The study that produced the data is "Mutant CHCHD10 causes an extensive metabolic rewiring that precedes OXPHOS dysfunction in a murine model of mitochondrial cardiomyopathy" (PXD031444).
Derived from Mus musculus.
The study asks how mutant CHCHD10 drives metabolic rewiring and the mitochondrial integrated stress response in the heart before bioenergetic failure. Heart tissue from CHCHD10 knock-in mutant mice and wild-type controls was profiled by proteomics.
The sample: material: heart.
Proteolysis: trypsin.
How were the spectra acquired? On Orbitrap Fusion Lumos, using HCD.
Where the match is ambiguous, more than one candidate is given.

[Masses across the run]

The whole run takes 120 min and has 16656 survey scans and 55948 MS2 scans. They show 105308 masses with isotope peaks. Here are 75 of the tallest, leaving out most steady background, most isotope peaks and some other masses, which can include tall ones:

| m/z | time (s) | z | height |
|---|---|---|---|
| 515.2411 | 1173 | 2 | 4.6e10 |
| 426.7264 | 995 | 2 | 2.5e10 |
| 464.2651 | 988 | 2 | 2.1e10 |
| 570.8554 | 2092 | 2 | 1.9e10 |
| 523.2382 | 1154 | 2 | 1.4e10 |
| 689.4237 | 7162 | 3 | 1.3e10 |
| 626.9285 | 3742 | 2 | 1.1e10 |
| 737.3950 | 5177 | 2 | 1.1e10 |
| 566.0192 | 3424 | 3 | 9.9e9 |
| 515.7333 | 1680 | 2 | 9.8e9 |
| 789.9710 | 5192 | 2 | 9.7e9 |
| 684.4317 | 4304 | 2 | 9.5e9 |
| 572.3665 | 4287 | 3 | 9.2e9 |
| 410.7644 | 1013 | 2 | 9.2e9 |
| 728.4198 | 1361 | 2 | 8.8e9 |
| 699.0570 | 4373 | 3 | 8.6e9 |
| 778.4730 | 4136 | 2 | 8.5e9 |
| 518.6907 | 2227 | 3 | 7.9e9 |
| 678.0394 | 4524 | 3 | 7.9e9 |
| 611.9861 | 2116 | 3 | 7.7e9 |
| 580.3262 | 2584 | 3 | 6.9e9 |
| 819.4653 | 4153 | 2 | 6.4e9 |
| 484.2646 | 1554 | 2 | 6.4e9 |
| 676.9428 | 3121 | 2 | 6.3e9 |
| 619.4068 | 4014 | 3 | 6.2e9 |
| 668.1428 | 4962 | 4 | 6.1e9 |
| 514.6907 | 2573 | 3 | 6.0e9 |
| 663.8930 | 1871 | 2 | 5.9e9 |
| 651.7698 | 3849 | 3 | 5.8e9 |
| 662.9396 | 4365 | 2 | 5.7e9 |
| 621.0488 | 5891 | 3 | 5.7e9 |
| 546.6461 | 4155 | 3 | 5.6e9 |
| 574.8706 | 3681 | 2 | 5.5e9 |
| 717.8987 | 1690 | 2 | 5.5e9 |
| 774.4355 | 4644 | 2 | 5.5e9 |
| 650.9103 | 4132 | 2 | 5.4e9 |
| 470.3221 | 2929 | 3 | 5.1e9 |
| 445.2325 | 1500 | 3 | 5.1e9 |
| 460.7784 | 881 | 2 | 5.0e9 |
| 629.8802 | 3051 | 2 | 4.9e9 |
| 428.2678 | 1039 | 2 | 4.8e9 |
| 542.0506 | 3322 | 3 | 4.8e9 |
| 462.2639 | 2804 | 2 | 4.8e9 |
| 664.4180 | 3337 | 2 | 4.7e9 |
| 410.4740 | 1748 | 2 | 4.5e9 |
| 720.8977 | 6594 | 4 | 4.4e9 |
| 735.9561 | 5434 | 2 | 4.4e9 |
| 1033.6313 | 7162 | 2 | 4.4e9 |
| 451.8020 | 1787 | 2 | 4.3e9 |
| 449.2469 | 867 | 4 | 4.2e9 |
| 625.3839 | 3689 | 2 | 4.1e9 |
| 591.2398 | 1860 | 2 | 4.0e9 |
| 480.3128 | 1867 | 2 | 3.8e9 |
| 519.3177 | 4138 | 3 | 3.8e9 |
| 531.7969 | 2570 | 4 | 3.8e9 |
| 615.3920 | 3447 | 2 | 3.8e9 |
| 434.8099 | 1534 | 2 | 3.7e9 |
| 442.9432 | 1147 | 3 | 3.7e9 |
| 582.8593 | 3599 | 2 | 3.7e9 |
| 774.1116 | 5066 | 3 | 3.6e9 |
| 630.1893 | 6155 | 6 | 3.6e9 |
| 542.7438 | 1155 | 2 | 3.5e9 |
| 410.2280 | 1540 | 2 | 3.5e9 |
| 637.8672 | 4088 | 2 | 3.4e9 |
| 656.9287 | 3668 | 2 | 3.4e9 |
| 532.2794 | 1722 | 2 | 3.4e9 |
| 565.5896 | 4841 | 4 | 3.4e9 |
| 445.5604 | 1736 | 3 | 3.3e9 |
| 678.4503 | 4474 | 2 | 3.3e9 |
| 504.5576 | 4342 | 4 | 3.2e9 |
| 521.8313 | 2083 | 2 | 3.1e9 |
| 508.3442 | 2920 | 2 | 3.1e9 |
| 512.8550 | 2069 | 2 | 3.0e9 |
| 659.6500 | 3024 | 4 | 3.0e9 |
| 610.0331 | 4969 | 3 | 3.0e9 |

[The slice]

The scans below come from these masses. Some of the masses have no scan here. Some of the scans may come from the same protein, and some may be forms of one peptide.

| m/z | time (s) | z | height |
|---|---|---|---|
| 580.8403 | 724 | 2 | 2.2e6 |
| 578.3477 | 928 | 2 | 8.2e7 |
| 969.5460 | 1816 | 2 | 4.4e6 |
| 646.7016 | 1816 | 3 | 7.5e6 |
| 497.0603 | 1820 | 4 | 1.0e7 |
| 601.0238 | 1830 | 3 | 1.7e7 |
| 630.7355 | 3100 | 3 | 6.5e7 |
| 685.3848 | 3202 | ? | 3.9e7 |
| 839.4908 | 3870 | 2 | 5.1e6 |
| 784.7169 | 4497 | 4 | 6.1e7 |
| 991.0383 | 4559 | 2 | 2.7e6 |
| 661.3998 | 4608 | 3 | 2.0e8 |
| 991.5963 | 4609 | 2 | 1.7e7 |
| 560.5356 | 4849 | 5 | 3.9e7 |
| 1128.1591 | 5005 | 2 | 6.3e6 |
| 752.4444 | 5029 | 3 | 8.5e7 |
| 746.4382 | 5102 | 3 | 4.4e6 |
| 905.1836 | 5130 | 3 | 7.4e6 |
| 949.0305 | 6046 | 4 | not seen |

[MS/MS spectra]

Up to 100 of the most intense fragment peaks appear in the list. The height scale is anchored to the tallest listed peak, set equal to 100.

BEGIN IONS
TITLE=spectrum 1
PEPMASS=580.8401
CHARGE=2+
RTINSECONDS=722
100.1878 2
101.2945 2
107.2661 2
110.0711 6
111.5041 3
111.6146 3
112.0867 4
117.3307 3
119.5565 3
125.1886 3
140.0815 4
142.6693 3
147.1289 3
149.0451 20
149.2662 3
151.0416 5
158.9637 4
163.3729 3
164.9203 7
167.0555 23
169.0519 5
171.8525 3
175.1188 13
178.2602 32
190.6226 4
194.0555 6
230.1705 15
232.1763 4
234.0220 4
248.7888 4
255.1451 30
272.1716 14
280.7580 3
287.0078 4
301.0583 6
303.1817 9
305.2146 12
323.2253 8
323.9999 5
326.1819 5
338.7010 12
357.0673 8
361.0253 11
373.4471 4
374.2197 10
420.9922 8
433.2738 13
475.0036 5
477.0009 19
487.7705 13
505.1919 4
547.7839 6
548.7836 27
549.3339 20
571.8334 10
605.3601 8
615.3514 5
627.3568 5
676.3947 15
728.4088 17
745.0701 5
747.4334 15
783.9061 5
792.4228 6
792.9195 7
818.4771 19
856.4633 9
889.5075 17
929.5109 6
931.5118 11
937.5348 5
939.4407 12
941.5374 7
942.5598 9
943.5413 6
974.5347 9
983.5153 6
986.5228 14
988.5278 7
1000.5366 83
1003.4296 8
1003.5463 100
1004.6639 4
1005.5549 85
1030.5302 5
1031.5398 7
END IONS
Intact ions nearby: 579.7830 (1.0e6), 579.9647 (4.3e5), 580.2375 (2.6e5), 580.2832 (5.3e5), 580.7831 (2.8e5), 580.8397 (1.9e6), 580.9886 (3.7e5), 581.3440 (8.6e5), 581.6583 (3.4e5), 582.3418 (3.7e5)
Labelled peaks: 112.0867 -> R-NH3 immonium, 175.1188 -> y1, 255.1451 -> y2-NH3, 272.1716 -> y2, 305.2146 -> intact tag, 326.1819 -> y3-NH3, 433.2738 -> b1, 571.8334 -> precursor-H2O²⁺, 605.3601 -> b3, 627.3568 -> y7, 676.3947 -> b4, 728.4088 -> y8, 747.4334 -> b5, 818.4771 -> b6, 889.5075 -> b7
Peptide candidates: {"[TMTpro]-QTAAAAAPR": "99%"}

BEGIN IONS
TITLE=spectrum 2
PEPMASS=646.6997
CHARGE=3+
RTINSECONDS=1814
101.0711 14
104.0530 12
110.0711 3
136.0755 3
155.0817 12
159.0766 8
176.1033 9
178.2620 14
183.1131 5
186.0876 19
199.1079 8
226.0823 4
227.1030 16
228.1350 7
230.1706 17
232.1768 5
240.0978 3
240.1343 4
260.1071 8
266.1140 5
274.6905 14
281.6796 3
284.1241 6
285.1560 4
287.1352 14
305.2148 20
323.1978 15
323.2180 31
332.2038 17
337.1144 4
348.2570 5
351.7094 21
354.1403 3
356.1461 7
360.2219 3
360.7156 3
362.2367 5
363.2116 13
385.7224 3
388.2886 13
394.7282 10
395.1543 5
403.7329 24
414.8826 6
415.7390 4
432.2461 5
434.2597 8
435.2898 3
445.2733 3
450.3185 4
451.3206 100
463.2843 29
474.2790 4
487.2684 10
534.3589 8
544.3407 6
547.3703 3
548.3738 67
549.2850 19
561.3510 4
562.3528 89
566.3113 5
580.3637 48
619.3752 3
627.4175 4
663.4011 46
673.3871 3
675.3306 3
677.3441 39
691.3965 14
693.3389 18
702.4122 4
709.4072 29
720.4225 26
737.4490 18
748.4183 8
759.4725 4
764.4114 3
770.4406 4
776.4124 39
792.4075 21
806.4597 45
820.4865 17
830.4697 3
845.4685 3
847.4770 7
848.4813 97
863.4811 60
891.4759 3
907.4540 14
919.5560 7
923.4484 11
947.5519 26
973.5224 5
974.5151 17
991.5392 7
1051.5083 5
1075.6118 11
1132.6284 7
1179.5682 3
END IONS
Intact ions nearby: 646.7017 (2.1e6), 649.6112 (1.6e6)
Labelled peaks: 101.0711 -> Q immonium, 155.0817 -> int(GP), 159.0766 -> int(TG), 186.0876 -> int(GQ), 199.1079 -> int(PE-CO), 227.1030 -> int(PE), 228.1350 -> int(QV), 266.1140 -> int(GPE-H2O), 281.6796 -> y2-H2O²⁺, 284.1241 -> int(GPE), 285.1560 -> int(GQV), 287.1352 -> int(TGQ), 305.2148 -> intact tag, 356.1461 -> int(PEE), 362.2367 -> b1, 394.7282 -> y4-H2O²⁺, 403.7329 -> y4²⁺, 432.2461 -> y5²⁺, 435.2898 -> a2, 445.2733 -> b2-H2O, 451.3206 -> y1, 463.2843 -> b2, 487.2684 -> y6-H2O²⁺, 534.3589 -> a3, 544.3407 -> b3-H2O, 562.3528 -> b3, 580.3637 -> y2, 663.4011 -> b4, 691.3965 -> y3-H2O, 702.4122 -> b5-H2O, 709.4072 -> y3, 720.4225 -> b5, 806.4597 -> y4, 820.4865 -> a6, 830.4697 -> b6-H2O, 845.4685 -> y5-H2O, 848.4813 -> b6, 863.4811 -> y5, 919.5560 -> a7, 947.5519 -> b7, 973.5224 -> y6-H2O, 974.5151 -> y6-NH3, 991.5392 -> y6, 1075.6118 -> b8, 1132.6284 -> b9
Peptide candidates: {"[TMTpro]-GTVTGQVQGPEEK[TMTpro]": "99%"}

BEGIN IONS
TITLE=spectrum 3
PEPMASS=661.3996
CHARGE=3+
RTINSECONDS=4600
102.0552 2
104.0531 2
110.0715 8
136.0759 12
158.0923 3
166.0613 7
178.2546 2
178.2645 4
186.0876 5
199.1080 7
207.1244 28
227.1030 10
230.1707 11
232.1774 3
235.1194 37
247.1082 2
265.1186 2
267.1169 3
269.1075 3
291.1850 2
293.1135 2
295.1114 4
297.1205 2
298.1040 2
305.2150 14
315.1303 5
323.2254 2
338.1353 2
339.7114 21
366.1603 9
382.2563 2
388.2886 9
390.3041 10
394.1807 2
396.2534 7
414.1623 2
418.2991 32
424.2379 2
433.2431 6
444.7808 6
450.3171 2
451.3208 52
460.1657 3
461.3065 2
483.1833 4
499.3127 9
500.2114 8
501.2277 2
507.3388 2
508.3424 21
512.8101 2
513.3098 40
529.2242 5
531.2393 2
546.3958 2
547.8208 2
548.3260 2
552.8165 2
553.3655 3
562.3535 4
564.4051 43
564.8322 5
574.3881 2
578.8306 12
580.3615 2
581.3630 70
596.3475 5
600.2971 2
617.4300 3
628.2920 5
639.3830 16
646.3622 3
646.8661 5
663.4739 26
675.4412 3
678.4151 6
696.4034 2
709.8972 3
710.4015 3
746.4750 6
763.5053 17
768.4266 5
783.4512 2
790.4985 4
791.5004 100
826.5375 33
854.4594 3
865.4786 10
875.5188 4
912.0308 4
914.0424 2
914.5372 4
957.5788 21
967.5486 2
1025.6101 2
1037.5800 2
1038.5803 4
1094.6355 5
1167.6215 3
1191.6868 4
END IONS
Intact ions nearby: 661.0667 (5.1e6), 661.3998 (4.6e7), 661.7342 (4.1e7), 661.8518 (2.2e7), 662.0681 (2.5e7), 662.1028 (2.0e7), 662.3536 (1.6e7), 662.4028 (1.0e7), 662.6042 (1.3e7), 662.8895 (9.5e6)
Labelled peaks: 104.0531 -> M immonium, 110.0715 -> H immonium, 136.0759 -> Y immonium, 207.1244 -> int(PH-CO), 235.1194 -> int(PH), 267.1169 -> int(MY-CO), 269.1075 -> int(HM), 295.1114 -> int(MY), 305.2150 -> intact tag, 366.1603 -> int(PHM), 390.3041 -> a1, 394.1807 -> int(MYV), 418.2991 -> b1, 451.3208 -> y1, 513.3098 -> b6²⁺, 529.2242 -> int(PHMY), 531.2393 -> int(HMYV), 546.3958 -> y2-H2O, 547.8208 -> y6²⁺, 548.3260 -> y6²⁺ isotope, 553.3655 -> a2, 564.4051 -> y2, 578.8306 -> b7²⁺, 581.3630 -> b2, 596.3475 -> y7²⁺, 628.2920 -> int(PHMYV), 663.4739 -> y3, 678.4151 -> b3, 709.8972 -> b9²⁺, 710.4015 -> b9²⁺ isotope, 763.5053 -> a4, 791.5004 -> b4, 826.5375 -> y4, 957.5788 -> y5, 1025.6101 -> b6, 1094.6355 -> y6, 1191.6868 -> y7
Peptide candidates: {"[TMTpro]-IYPLPHMYVIK[TMTpro]": "99%"}

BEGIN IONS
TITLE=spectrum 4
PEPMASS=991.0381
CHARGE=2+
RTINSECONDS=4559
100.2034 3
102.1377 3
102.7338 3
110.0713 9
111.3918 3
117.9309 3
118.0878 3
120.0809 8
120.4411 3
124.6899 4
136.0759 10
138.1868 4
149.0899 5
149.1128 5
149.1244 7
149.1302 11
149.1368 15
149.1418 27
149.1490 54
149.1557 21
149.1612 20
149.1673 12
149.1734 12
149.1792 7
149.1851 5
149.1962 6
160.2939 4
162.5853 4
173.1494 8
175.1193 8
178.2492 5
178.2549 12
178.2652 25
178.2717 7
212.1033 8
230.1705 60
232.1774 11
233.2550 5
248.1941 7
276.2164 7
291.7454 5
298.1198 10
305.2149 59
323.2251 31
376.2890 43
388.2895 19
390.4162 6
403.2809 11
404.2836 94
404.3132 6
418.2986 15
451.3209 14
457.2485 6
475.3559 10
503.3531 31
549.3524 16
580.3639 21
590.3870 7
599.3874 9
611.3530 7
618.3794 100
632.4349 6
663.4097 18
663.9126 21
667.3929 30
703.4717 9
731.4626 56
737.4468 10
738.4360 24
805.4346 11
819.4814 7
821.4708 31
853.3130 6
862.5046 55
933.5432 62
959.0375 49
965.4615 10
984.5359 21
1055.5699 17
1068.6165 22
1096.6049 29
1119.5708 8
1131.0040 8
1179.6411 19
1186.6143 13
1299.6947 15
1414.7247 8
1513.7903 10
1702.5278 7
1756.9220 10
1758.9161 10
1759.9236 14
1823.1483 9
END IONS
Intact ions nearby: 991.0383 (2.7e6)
Labelled peaks: 136.0759 -> Y immonium, 305.2149 -> intact tag, 376.2890 -> a1, 404.2836 -> b1, 475.3559 -> a2, 503.3531 -> b2, 580.3639 -> y2, 590.3870 -> a3, 618.3794 -> b3, 667.3929 -> y3, 703.4717 -> a4, 731.4626 -> b4, 738.4360 -> y4, 821.4708 -> y5-CH4SO, 862.5046 -> b5, 933.5432 -> b6, 959.0375 -> precursor-CH4SO²⁺, 984.5359 -> y6-CH4SO, 1055.5699 -> y7-CH4SO, 1068.6165 -> a7, 1096.6049 -> b7, 1119.5708 -> y7, 1179.6411 -> b8-CH4SO, 1186.6143 -> y8-CH4SO, 1299.6947 -> y9-CH4SO, 1414.7247 -> y10-CH4SO, 1513.7903 -> y11-CH4SO
Peptide candidates: {"[TMTpro]-VVDLMAYM[Oxidation]ASK[TMTpro]E": "99%"}

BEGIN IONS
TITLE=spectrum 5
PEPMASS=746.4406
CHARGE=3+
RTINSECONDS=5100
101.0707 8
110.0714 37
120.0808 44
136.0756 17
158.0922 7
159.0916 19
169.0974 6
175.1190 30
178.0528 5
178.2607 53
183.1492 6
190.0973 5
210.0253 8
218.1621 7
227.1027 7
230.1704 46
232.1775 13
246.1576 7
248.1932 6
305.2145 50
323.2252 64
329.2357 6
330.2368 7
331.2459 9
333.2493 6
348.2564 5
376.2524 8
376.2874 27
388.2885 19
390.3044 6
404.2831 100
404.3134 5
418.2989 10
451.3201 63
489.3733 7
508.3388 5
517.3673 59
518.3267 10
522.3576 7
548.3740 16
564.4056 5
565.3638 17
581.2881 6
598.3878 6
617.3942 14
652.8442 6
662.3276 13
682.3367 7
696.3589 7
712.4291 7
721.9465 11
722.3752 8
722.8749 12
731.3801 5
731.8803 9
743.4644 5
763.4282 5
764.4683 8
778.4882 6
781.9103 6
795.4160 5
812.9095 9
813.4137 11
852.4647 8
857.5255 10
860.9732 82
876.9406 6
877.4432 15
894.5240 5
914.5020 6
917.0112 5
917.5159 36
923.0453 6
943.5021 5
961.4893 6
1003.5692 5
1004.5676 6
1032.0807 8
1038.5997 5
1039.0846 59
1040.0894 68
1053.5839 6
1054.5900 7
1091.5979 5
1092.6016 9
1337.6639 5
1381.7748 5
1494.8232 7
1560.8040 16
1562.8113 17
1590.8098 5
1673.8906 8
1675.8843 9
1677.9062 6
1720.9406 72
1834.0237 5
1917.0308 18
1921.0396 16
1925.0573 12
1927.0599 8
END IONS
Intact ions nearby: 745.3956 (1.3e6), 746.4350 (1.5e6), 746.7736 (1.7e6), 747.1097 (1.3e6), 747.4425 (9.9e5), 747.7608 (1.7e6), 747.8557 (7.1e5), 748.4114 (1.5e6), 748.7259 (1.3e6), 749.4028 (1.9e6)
Labelled peaks: 120.0808 -> F immonium, 158.0922 -> y1-NH3, 175.1190 -> y1, 305.2145 -> intact tag, 376.2874 -> a1, 404.2831 -> b1, 489.3733 -> a2, 517.3673 -> b2, 581.2881 -> y5, 682.3367 -> y6, 721.9465 -> b8²⁺, 743.4644 -> b4, 778.4882 -> b9²⁺, 795.4160 -> y7, 852.4647 -> y13-NH3²⁺, 857.5255 -> b11²⁺, 860.9732 -> y13²⁺, 917.5159 -> y14²⁺, 923.0453 -> b12²⁺, 1720.9406 -> y13, 1834.0237 -> y14
Peptide candidates: {"[TMTpro]-VIPELN[Ammonia-loss]GK[TMTpro]LTGMAFR": "70%"}

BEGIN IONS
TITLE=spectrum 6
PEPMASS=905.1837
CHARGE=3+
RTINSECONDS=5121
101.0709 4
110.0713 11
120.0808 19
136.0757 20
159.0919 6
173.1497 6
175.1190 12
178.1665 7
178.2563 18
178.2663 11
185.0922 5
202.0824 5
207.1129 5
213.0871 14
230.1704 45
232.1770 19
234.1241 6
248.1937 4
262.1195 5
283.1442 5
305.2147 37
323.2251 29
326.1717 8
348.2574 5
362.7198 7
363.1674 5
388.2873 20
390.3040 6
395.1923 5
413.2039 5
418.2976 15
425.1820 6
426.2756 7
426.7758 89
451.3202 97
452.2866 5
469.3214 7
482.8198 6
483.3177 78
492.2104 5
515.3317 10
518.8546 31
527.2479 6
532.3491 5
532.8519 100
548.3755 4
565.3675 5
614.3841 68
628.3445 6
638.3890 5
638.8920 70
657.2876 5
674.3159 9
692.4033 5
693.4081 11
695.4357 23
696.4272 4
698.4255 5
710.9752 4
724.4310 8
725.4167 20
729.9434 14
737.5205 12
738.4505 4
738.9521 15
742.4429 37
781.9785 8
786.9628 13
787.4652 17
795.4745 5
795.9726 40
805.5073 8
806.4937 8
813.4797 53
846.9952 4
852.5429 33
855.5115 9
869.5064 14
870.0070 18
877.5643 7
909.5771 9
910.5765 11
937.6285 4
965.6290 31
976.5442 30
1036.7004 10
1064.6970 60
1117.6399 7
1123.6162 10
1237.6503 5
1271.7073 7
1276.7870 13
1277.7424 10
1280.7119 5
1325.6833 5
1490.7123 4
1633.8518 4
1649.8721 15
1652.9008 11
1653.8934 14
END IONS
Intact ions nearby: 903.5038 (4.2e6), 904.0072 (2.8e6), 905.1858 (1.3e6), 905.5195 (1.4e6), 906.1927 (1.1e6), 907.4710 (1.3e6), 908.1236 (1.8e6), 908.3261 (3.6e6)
Labelled peaks: 101.0709 -> Q immonium, 120.0808 -> F immonium, 136.0757 -> Y immonium, 185.0922 -> int(PD-CO), 202.0824 -> int(SN), 213.0871 -> int(PD), 234.1241 -> int(NF-CO), 262.1195 -> int(NF), 305.2147 -> intact tag, 326.1717 -> int(PDL), 363.1674 -> int(YAQ), 413.2039 -> int(PDLS), 425.1820 -> int(NFY), 426.7758 -> b2²⁺, 451.3202 -> y1, 483.3177 -> b3²⁺, 527.2479 -> int(PDLSN), 532.8519 -> b4²⁺, 614.3841 -> y2, 638.8920 -> b6²⁺, 674.3159 -> int(PDLSNF), 695.4357 -> b7²⁺, 724.4310 -> y3-H2O, 725.4167 -> y3-NH3, 729.9434 -> b8-H2O²⁺, 737.5205 -> b1, 738.9521 -> b8²⁺, 742.4429 -> y3, 786.9628 -> b9-H2O²⁺, 787.4652 -> b9-NH3²⁺, 795.4745 -> y4-H2O, 795.9726 -> b9²⁺, 813.4797 -> y4, 852.5429 -> b2, 869.5064 -> b10²⁺, 870.0070 -> b10²⁺ isotope, 937.6285 -> a3, 965.6290 -> b3, 976.5442 -> y5, 1036.7004 -> a4, 1064.6970 -> b4, 1123.6162 -> y6, 1237.6503 -> y7, 1276.7870 -> b6
Peptide candidates: {"[TMTpro]-K[TMTpro]DLVPDLSNFYAQYK[TMTpro]": "99%"}

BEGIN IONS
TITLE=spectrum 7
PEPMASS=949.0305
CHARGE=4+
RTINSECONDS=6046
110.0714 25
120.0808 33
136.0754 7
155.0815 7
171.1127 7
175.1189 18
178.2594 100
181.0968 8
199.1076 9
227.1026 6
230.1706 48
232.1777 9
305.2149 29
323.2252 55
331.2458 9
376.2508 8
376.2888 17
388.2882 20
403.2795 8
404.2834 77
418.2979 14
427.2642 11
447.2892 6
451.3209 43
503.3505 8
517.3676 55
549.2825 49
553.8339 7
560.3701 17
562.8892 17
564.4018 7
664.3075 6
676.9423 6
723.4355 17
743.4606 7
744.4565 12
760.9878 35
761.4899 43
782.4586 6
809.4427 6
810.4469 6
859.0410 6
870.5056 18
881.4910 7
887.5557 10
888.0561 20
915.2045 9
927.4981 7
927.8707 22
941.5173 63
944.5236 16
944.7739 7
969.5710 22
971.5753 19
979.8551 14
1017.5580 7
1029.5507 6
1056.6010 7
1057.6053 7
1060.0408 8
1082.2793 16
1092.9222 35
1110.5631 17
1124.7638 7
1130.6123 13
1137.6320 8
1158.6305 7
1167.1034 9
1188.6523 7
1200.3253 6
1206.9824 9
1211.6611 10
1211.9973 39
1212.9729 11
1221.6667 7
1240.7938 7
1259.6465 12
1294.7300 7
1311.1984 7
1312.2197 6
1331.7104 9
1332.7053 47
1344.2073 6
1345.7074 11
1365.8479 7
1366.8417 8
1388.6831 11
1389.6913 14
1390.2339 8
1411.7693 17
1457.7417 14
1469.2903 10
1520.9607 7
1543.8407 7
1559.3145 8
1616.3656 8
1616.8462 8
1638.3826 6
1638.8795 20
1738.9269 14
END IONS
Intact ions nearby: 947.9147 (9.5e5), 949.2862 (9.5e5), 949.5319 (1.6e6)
Labelled peaks: 120.0808 -> F immonium, 175.1189 -> y1, 305.2149 -> intact tag, 376.2888 -> a1, 404.2834 -> b1, 517.3676 -> b2, 549.2825 -> y4, 664.3075 -> y5, 743.4606 -> b4, 941.5173 -> y23³⁺, 944.5236 -> precursor-H2O⁴⁺, 944.7739 -> precursor-NH3⁴⁺, 971.5753 -> b6, 979.8551 -> y24³⁺, 1017.5580 -> y25³⁺, 1060.0408 -> y19²⁺, 1082.2793 -> b25³⁺, 1092.9222 -> y27³⁺, 1110.5631 -> y20²⁺, 1130.6123 -> y28³⁺, 1167.1034 -> y21²⁺, 1259.6465 -> y11, 1411.7693 -> y23²⁺, 1457.7417 -> y13, 1469.2903 -> y24²⁺, 1638.8795 -> y27²⁺
Peptide candidates: {"[TMTpro]-VIPELN[Deamidated]GK[TMTpro]LTGMAFRVPTPNVSVVDLTC[Carbamidomethyl]R": "90%"}

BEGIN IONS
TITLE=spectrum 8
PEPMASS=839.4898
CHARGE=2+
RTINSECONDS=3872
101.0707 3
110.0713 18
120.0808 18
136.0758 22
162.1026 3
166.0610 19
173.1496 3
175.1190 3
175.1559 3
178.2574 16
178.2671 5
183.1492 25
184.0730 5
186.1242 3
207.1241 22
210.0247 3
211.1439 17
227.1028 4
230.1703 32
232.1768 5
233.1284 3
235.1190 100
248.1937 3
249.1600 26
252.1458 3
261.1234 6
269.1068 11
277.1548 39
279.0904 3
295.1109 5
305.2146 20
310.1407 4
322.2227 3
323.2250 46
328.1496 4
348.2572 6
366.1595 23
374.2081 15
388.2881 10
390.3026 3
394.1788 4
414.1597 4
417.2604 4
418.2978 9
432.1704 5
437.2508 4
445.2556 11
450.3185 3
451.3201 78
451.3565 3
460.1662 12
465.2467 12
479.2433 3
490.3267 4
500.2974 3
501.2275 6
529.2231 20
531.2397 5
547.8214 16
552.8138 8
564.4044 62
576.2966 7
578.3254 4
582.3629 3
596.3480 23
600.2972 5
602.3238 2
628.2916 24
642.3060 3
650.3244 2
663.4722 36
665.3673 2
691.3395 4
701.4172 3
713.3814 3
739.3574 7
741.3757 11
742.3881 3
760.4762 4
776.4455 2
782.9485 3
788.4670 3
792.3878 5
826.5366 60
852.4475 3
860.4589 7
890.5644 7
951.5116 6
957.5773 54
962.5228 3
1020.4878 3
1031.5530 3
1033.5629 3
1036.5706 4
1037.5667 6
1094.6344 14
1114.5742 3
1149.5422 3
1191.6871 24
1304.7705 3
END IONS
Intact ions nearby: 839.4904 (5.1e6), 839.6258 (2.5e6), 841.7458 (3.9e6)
Against scan 3, the neutral mass is about 304.21 Da lighter. The peaks in common include scan 3's y2, y3, y4, y5, y6, y6²⁺, y7 and y7²⁺. Moved by the same mass: that scan's b2 to 277.1548, b3 to 374.2081.
Labelled peaks: 110.0713 -> H immonium, 136.0758 -> Y immonium, 183.1492 -> int(PL-CO), 207.1241 -> int(PH-CO), 211.1439 -> int(PL), 233.1284 -> int(YP-CO), 235.1190 -> int(PH), 249.1600 -> a2, 261.1234 -> int(YP), 269.1068 -> int(HM), 277.1548 -> b2, 295.1109 -> int(MY), 305.2146 -> intact tag, 366.1595 -> int(PHM), 374.2081 -> b3, 394.1788 -> int(MYV), 432.1704 -> int(HMY), 445.2556 -> int(PLPH), 451.3201 -> y1, 479.2433 -> int(LPHM), 529.2231 -> int(PHMY), 531.2397 -> int(HMYV), 547.8214 -> y6²⁺, 564.4044 -> y2, 576.2966 -> int(PLPHM), 596.3480 -> y7²⁺, 628.2916 -> int(PHMYV), 663.4722 -> y3, 701.4172 -> y9²⁺, 739.3574 -> int(PLPHMY), 741.3757 -> int(PHMYVI), 782.9485 -> y10²⁺, 826.5366 -> y4, 852.4475 -> b7, 957.5773 -> y5, 1094.6344 -> y6, 1114.5742 -> b9, 1191.6871 -> y7, 1304.7705 -> y8
Peptide candidates: {"IYPLPHMYVIK[TMTpro]": "99%"}

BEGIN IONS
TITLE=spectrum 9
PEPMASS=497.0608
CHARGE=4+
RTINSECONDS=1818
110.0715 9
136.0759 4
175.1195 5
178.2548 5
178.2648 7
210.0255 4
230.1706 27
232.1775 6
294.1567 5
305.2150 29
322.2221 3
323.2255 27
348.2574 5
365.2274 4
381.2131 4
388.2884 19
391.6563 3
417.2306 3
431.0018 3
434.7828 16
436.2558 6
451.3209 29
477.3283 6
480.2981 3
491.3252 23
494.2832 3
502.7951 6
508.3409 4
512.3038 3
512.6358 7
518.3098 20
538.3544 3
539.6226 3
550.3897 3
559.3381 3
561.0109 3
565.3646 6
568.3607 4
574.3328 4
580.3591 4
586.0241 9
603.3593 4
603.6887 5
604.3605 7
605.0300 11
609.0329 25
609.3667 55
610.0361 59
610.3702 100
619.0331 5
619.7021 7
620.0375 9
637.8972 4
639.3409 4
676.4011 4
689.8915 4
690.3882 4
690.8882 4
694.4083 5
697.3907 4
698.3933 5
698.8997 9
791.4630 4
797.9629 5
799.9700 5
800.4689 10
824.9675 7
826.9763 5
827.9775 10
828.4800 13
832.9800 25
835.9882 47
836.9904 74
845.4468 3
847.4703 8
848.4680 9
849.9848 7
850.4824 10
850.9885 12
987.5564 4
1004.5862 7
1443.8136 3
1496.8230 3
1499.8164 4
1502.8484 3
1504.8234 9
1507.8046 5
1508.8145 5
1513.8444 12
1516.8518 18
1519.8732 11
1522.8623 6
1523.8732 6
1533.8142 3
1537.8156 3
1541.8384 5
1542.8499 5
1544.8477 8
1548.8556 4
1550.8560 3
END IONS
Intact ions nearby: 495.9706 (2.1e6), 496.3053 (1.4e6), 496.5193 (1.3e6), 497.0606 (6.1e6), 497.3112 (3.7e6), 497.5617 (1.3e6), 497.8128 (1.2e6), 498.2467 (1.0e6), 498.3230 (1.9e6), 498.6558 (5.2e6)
Labelled peaks: 305.2150 -> intact tag, 434.7828 -> b2²⁺, 436.2558 -> b1, 451.3209 -> y1, 491.3252 -> b3²⁺, 494.2832 -> y6-NH3²⁺, 502.7951 -> y6²⁺, 512.3038 -> b8³⁺, 559.3381 -> y7²⁺, 565.3646 -> y2, 568.3607 -> b5²⁺, 637.8972 -> b6-NH3²⁺, 676.4011 -> y3-H2O, 694.4083 -> y3, 987.5564 -> y6-NH3, 1004.5862 -> y6
Peptide candidates: {"[TMTpro]-MK[TMTpro]LPGRENK[TMTpro]": "90%"}

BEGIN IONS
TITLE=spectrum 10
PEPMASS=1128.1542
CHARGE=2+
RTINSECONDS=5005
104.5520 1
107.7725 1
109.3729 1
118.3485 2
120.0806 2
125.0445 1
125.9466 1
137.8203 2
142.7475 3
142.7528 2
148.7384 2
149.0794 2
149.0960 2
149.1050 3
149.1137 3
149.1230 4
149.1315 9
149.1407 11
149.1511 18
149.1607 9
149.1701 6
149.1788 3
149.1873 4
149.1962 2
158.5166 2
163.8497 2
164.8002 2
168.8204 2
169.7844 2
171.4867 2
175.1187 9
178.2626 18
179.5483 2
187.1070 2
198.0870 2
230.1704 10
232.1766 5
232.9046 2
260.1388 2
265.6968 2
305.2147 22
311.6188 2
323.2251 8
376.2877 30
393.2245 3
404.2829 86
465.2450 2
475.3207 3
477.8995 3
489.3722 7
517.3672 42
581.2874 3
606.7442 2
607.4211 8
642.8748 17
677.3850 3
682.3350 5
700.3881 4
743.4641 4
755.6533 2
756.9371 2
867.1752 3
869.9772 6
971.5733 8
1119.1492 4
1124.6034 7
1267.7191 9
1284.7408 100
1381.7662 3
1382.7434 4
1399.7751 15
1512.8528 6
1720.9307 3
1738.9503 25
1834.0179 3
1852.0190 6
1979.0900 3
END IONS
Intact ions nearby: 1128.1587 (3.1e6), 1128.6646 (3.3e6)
Against scan 7, this peptide measures about 1537.80 Da lighter. The peaks in common include scan 7's b1, b2, b4, b6 and y1. Shifted by that mass, divided by the ion's charge: that scan's y23²⁺ to 642.8748 (y9²⁺ here), y24²⁺ to 700.3881 (y10²⁺ here), y27²⁺ to 869.9772 (y13²⁺ here).
Labelled peaks: 120.0806 -> F immonium, 175.1187 -> y1, 305.2147 -> intact tag, 376.2877 -> a1, 393.2245 -> y3, 404.2829 -> b1, 489.3722 -> a2, 517.3672 -> b2, 581.2874 -> y5, 642.8748 -> y9²⁺, 682.3350 -> y6, 700.3881 -> y10²⁺, 743.4641 -> b4, 756.9371 -> y11²⁺, 869.9772 -> y13²⁺, 971.5733 -> b6, 1119.1492 -> precursor-H2O²⁺, 1267.7191 -> y9-NH3, 1284.7408 -> y9, 1381.7662 -> y10-H2O, 1382.7434 -> y10-NH3, 1399.7751 -> y10, 1512.8528 -> y11, 1720.9307 -> y13-H2O, 1738.9503 -> y13, 1834.0179 -> y14-H2O, 1852.0190 -> y14
Peptide candidates: {"[TMTpro]-VIPELN[Deamidated]GK[TMTpro]LTGMAFR": "99%"}

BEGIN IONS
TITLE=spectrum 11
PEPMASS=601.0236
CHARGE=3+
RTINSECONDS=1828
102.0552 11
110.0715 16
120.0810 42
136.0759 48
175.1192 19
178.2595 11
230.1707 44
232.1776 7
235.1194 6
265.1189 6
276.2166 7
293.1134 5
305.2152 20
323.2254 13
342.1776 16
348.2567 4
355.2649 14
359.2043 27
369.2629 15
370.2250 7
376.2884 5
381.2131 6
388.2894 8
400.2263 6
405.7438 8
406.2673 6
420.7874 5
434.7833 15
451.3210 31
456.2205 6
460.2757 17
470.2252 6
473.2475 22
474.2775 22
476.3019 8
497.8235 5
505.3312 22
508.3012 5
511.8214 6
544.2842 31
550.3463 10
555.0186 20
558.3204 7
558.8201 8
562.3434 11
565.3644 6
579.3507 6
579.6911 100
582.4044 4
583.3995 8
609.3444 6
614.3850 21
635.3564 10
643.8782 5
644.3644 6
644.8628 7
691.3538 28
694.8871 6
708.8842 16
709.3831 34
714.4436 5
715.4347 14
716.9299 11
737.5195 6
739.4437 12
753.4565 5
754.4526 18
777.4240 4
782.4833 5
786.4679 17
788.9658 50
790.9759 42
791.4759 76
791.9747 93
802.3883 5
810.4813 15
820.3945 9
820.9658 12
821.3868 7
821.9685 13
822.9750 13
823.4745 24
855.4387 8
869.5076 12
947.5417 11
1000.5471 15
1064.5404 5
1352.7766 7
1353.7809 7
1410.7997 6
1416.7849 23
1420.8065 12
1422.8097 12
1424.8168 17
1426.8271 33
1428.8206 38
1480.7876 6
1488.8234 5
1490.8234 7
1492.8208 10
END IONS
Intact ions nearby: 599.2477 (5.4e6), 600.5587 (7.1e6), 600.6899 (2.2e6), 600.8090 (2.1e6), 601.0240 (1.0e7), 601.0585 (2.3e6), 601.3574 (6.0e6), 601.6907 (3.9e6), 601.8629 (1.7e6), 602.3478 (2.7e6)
Labelled peaks: 136.0759 -> Y immonium, 305.2152 -> intact tag, 369.2629 -> b1²⁺, 434.7833 -> b2²⁺, 451.3210 -> y1, 508.3012 -> b3²⁺, 579.6911 -> precursor-CH4SO³⁺, 614.3850 -> y2, 715.4347 -> y3, 737.5195 -> b1, 786.4679 -> y4, 869.5076 -> y5-CH4SO, 1000.5471 -> y6-CH4SO, 1064.5404 -> y6
Peptide candidates: {"[TMTpro]-K[TMTpro]MM[Oxidation]ATYK[TMTpro]": "85%"}

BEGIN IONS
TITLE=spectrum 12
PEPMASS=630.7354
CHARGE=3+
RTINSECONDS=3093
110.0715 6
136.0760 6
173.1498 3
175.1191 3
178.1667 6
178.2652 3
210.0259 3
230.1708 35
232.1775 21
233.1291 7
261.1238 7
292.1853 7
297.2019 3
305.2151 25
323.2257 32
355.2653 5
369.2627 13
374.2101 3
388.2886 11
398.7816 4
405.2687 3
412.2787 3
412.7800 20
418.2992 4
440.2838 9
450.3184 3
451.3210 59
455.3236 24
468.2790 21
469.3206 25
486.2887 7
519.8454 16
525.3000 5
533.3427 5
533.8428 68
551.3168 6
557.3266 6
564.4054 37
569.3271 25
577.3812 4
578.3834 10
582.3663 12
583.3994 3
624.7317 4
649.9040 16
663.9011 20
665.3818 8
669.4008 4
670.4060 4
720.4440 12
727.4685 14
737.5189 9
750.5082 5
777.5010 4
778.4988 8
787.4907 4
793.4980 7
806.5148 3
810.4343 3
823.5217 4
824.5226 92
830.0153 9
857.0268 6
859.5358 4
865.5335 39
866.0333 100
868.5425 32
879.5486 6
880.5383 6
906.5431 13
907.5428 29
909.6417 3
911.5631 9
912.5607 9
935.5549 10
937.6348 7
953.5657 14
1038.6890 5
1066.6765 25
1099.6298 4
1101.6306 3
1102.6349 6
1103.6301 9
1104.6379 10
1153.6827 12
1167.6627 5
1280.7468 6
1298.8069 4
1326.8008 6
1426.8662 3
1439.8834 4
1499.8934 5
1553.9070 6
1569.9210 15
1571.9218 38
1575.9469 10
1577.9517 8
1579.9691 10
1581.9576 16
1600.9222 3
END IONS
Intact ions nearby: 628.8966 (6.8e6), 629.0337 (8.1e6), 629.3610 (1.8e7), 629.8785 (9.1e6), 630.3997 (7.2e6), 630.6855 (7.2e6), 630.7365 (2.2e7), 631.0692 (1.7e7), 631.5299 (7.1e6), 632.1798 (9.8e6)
Labelled peaks: 136.0760 -> Y immonium, 305.2151 -> intact tag, 369.2627 -> b1²⁺, 374.2101 -> int(PYL), 412.7800 -> b2²⁺, 451.3210 -> y1, 468.2790 -> y5-H2O²⁺, 469.3206 -> b3²⁺, 533.8428 -> b4²⁺, 564.4054 -> y2, 582.3663 -> b5²⁺, 624.7317 -> precursor-H2O³⁺, 663.9011 -> b6²⁺, 720.4440 -> b7²⁺, 727.4685 -> y3, 737.5189 -> b1, 806.5148 -> y4-H2O, 824.5226 -> y4, 909.6417 -> a3, 935.5549 -> y5-H2O, 937.6348 -> b3, 953.5657 -> y5, 1038.6890 -> a4, 1066.6765 -> b4, 1153.6827 -> y7, 1298.8069 -> a6, 1326.8008 -> b6, 1439.8834 -> b7
Peptide candidates: {"[TMTpro]-K[TMTpro]SIEPYLK[TMTpro]": "99%"}

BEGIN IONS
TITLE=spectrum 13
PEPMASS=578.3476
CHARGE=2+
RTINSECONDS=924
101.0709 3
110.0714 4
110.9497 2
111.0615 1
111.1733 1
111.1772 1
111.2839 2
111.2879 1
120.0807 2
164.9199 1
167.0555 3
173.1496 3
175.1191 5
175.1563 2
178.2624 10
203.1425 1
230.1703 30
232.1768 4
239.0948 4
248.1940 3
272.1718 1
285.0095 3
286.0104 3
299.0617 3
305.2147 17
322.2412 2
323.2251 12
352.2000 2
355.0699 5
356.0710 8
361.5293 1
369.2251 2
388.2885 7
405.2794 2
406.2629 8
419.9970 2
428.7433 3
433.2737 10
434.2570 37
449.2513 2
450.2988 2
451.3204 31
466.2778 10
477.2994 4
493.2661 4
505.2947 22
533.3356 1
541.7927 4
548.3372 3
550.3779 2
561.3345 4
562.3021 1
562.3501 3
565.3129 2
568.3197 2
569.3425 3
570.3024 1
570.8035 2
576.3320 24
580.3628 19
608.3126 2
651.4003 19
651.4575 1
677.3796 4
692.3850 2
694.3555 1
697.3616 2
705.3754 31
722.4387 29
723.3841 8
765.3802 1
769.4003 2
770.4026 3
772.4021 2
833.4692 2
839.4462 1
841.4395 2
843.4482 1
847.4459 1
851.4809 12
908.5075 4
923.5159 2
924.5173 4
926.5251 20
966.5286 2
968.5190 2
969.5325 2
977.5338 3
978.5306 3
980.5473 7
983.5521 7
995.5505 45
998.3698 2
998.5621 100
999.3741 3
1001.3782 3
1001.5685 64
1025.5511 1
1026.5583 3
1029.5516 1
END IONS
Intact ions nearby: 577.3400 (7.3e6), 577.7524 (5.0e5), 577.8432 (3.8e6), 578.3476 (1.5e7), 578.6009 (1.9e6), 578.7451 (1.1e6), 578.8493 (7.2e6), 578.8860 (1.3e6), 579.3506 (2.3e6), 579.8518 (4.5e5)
Labelled peaks: no assignments
Peptide candidates: unknown

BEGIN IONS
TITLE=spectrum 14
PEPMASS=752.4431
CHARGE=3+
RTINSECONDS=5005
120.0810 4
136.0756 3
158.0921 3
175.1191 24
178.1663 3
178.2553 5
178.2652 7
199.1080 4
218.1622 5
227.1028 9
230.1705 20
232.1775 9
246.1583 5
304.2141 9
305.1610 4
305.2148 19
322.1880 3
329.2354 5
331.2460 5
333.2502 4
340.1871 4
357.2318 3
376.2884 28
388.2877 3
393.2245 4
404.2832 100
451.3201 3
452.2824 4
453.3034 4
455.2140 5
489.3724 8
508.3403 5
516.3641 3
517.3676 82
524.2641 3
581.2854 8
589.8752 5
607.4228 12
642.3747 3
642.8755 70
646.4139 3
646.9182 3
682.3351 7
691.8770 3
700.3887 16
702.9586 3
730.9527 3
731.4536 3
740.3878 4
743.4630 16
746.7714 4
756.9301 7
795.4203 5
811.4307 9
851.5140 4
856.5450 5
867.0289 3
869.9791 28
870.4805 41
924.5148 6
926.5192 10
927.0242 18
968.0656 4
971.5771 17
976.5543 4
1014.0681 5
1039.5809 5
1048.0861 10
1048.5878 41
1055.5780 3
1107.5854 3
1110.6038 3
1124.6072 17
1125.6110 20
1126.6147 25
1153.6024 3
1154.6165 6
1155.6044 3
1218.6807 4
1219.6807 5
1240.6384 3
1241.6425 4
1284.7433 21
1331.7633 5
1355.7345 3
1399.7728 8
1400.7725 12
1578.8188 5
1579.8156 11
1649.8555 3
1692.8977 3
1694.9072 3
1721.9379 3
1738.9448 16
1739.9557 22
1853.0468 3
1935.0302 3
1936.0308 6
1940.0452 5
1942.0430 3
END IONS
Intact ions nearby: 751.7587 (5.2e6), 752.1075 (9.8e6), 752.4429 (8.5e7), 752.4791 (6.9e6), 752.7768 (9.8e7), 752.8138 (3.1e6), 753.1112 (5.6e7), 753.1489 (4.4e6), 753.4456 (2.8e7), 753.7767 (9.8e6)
Same neutral mass as scan 10, in a different charge state and at about the same time. Recurring here: that scan's y6, y9, y9²⁺, y10, y10²⁺, y11²⁺, y13 and y13²⁺.
Labelled peaks: 120.0810 -> F immonium, 158.0921 -> y1-NH3, 175.1191 -> y1, 199.1080 -> int(PE-CO), 227.1028 -> int(PE), 305.1610 -> y2-NH3, 305.2148 -> intact tag, 322.1880 -> y2, 340.1871 -> int(IPE), 376.2884 -> a1, 393.2245 -> y3, 404.2832 -> b1, 455.2140 -> int(PELN[Deamidated]), 489.3724 -> a2, 517.3676 -> b2, 524.2641 -> y4, 581.2854 -> y5, 642.8755 -> y9²⁺, 682.3351 -> y6, 691.8770 -> y10-NH3²⁺, 700.3887 -> y10²⁺, 730.9527 -> b8²⁺, 731.4536 -> b8²⁺ isotope, 743.4630 -> b4, 746.7714 -> precursor-NH3³⁺, 756.9301 -> y11²⁺, 795.4203 -> y7, 856.5450 -> b5, 869.9791 -> y13²⁺, 870.4805 -> y13²⁺ isotope, 926.5192 -> y14²⁺, 927.0242 -> y14²⁺ isotope, 971.5771 -> b6, 1284.7433 -> y9, 1399.7728 -> y10, 1400.7725 -> y10 isotope, 1721.9379 -> y13-NH3, 1738.9448 -> y13, 1739.9557 -> y13 isotope
Peptide candidates: {"[TMTpro]-VIPELN[Deamidated]GK[TMTpro]LTGMAFR": "99%"}

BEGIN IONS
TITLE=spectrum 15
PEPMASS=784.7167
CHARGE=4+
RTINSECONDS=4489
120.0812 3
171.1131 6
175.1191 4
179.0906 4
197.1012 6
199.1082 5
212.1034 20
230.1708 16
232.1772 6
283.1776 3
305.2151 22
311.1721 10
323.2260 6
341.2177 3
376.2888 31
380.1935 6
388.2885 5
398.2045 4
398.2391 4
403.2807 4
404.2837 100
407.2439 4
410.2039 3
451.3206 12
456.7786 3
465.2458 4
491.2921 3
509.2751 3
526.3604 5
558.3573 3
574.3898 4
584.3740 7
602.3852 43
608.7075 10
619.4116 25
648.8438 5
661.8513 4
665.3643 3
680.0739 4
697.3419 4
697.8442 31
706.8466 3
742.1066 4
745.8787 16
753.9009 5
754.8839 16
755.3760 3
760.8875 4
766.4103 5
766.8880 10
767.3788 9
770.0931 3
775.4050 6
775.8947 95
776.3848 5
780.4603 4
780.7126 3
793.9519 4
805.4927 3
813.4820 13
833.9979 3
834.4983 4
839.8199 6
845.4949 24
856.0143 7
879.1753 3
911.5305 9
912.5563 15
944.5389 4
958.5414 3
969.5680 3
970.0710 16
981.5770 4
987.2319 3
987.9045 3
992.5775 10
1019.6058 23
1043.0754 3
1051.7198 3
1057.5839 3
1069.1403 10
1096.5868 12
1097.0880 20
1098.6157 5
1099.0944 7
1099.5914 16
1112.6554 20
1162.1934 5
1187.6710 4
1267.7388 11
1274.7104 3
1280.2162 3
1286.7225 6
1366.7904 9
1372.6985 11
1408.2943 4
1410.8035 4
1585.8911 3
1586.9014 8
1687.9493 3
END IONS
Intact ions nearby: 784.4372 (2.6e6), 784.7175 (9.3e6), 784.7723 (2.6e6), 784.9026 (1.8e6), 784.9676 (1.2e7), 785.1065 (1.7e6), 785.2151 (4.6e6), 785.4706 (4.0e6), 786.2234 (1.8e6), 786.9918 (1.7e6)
Labelled peaks: 171.1131 -> int(PT-CO), 199.1082 -> int(PT), 212.1034 -> int(PN), 305.2151 -> intact tag, 311.1721 -> int(PNV), 376.2888 -> a1, 398.2045 -> int(PNVS), 404.2837 -> b1, 410.2039 -> int(PTPN), 451.3206 -> y1, 509.2751 -> int(PTPNV), 526.3604 -> y4²⁺, 574.3898 -> a3, 584.3740 -> b3-H2O, 602.3852 -> b3, 608.7075 -> y10³⁺, 619.4116 -> y3, 680.0739 -> y12³⁺, 742.1066 -> y14³⁺, 780.4603 -> precursor-NH3⁴⁺, 780.7126 -> precursor-NH3⁴⁺ isotope, 805.4927 -> y8²⁺, 813.4820 -> b5, 839.8199 -> b17³⁺, 845.4949 -> y17³⁺, 856.0143 -> y9²⁺, 879.1753 -> y18³⁺, 911.5305 -> y19³⁺, 912.5563 -> b6, 970.0710 -> y11²⁺, 981.5770 -> b7-H2O, 1019.6058 -> y12²⁺, 1043.0754 -> b16²⁺, 1051.7198 -> y4, 1069.1403 -> y13²⁺, 1112.6554 -> y14²⁺, 1162.1934 -> y15²⁺, 1267.7388 -> y17²⁺, 1366.7904 -> y19²⁺
Peptide candidates: {"[TMTpro]-VPTPNVSVVDLTC[Carbamidomethyl]RLEK[TMTpro]PAK[TMTpro]": "99%"}

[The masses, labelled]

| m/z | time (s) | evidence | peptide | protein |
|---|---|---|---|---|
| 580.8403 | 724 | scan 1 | [TMTpro]-QTAAAAAPR | Sdhb |
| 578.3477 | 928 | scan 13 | unassigned | - |
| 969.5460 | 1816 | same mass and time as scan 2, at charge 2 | [TMTpro]-GTVTGQVQGPEEK[TMTpro] | Acyp2 |
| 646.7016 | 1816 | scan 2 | [TMTpro]-GTVTGQVQGPEEK[TMTpro] | Acyp2 |
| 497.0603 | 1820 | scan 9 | [TMTpro]-MK[TMTpro]LPGRENK[TMTpro] | Rpl18 |
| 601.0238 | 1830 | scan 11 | [TMTpro]-K[TMTpro]MM[Oxidation]ATYK[TMTpro] | Sdhb |
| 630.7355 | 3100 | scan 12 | [TMTpro]-K[TMTpro]SIEPYLK[TMTpro] | Sdhb |
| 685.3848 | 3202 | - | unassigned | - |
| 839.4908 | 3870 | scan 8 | IYPLPHMYVIK[TMTpro] | Sdhb |
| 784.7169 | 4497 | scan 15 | [TMTpro]-VPTPNVSVVDLTC[Carbamidomethyl]RLEK[TMTpro]PAK[TMTpro] | Gapdh |
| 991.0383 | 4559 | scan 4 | [TMTpro]-VVDLMAYM[Oxidation]ASK[TMTpro]E | Gapdh |
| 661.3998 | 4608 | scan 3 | [TMTpro]-IYPLPHMYVIK[TMTpro] | Sdhb |
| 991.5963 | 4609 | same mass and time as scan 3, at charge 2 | [TMTpro]-IYPLPHMYVIK[TMTpro] | Sdhb |
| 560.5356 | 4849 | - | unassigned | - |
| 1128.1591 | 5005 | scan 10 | [TMTpro]-VIPELN[Deamidated]GK[TMTpro]LTGMAFR | Gapdh |
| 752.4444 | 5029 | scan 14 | [TMTpro]-VIPELN[Deamidated]GK[TMTpro]LTGMAFR | Gapdh |
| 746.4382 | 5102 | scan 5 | [TMTpro]-VIPELN[Ammonia-loss]GK[TMTpro]LTGMAFR (uncertain) | Gapdh, if the peptide is right |
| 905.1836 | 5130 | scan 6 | [TMTpro]-K[TMTpro]DLVPDLSNFYAQYK[TMTpro] | Sdhb |
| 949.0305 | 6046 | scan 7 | [TMTpro]-VIPELN[Deamidated]GK[TMTpro]LTGMAFRVPTPNVSVVDLTC[Carbamidomethyl]R | Gapdh |

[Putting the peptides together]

- Scans 1, 3, 6, 8, 11 and 12: 5 peptides of Succinate dehydrogenase [ubiquinone] iron-sulfur subunit, mitochondrial (Sdhb, Q9CQA3). These scans cover residues 32-40, 129-160 and 270-276 of its 282 residues.
- Scans 4, 7, 10, 14 and 15: 4 peptides of Glyceraldehyde-3-phosphate dehydrogenase (Gapdh, P16858). These scans cover residues 218-252 and 322-333 of its 333 residues. Scan 5 may belong here too.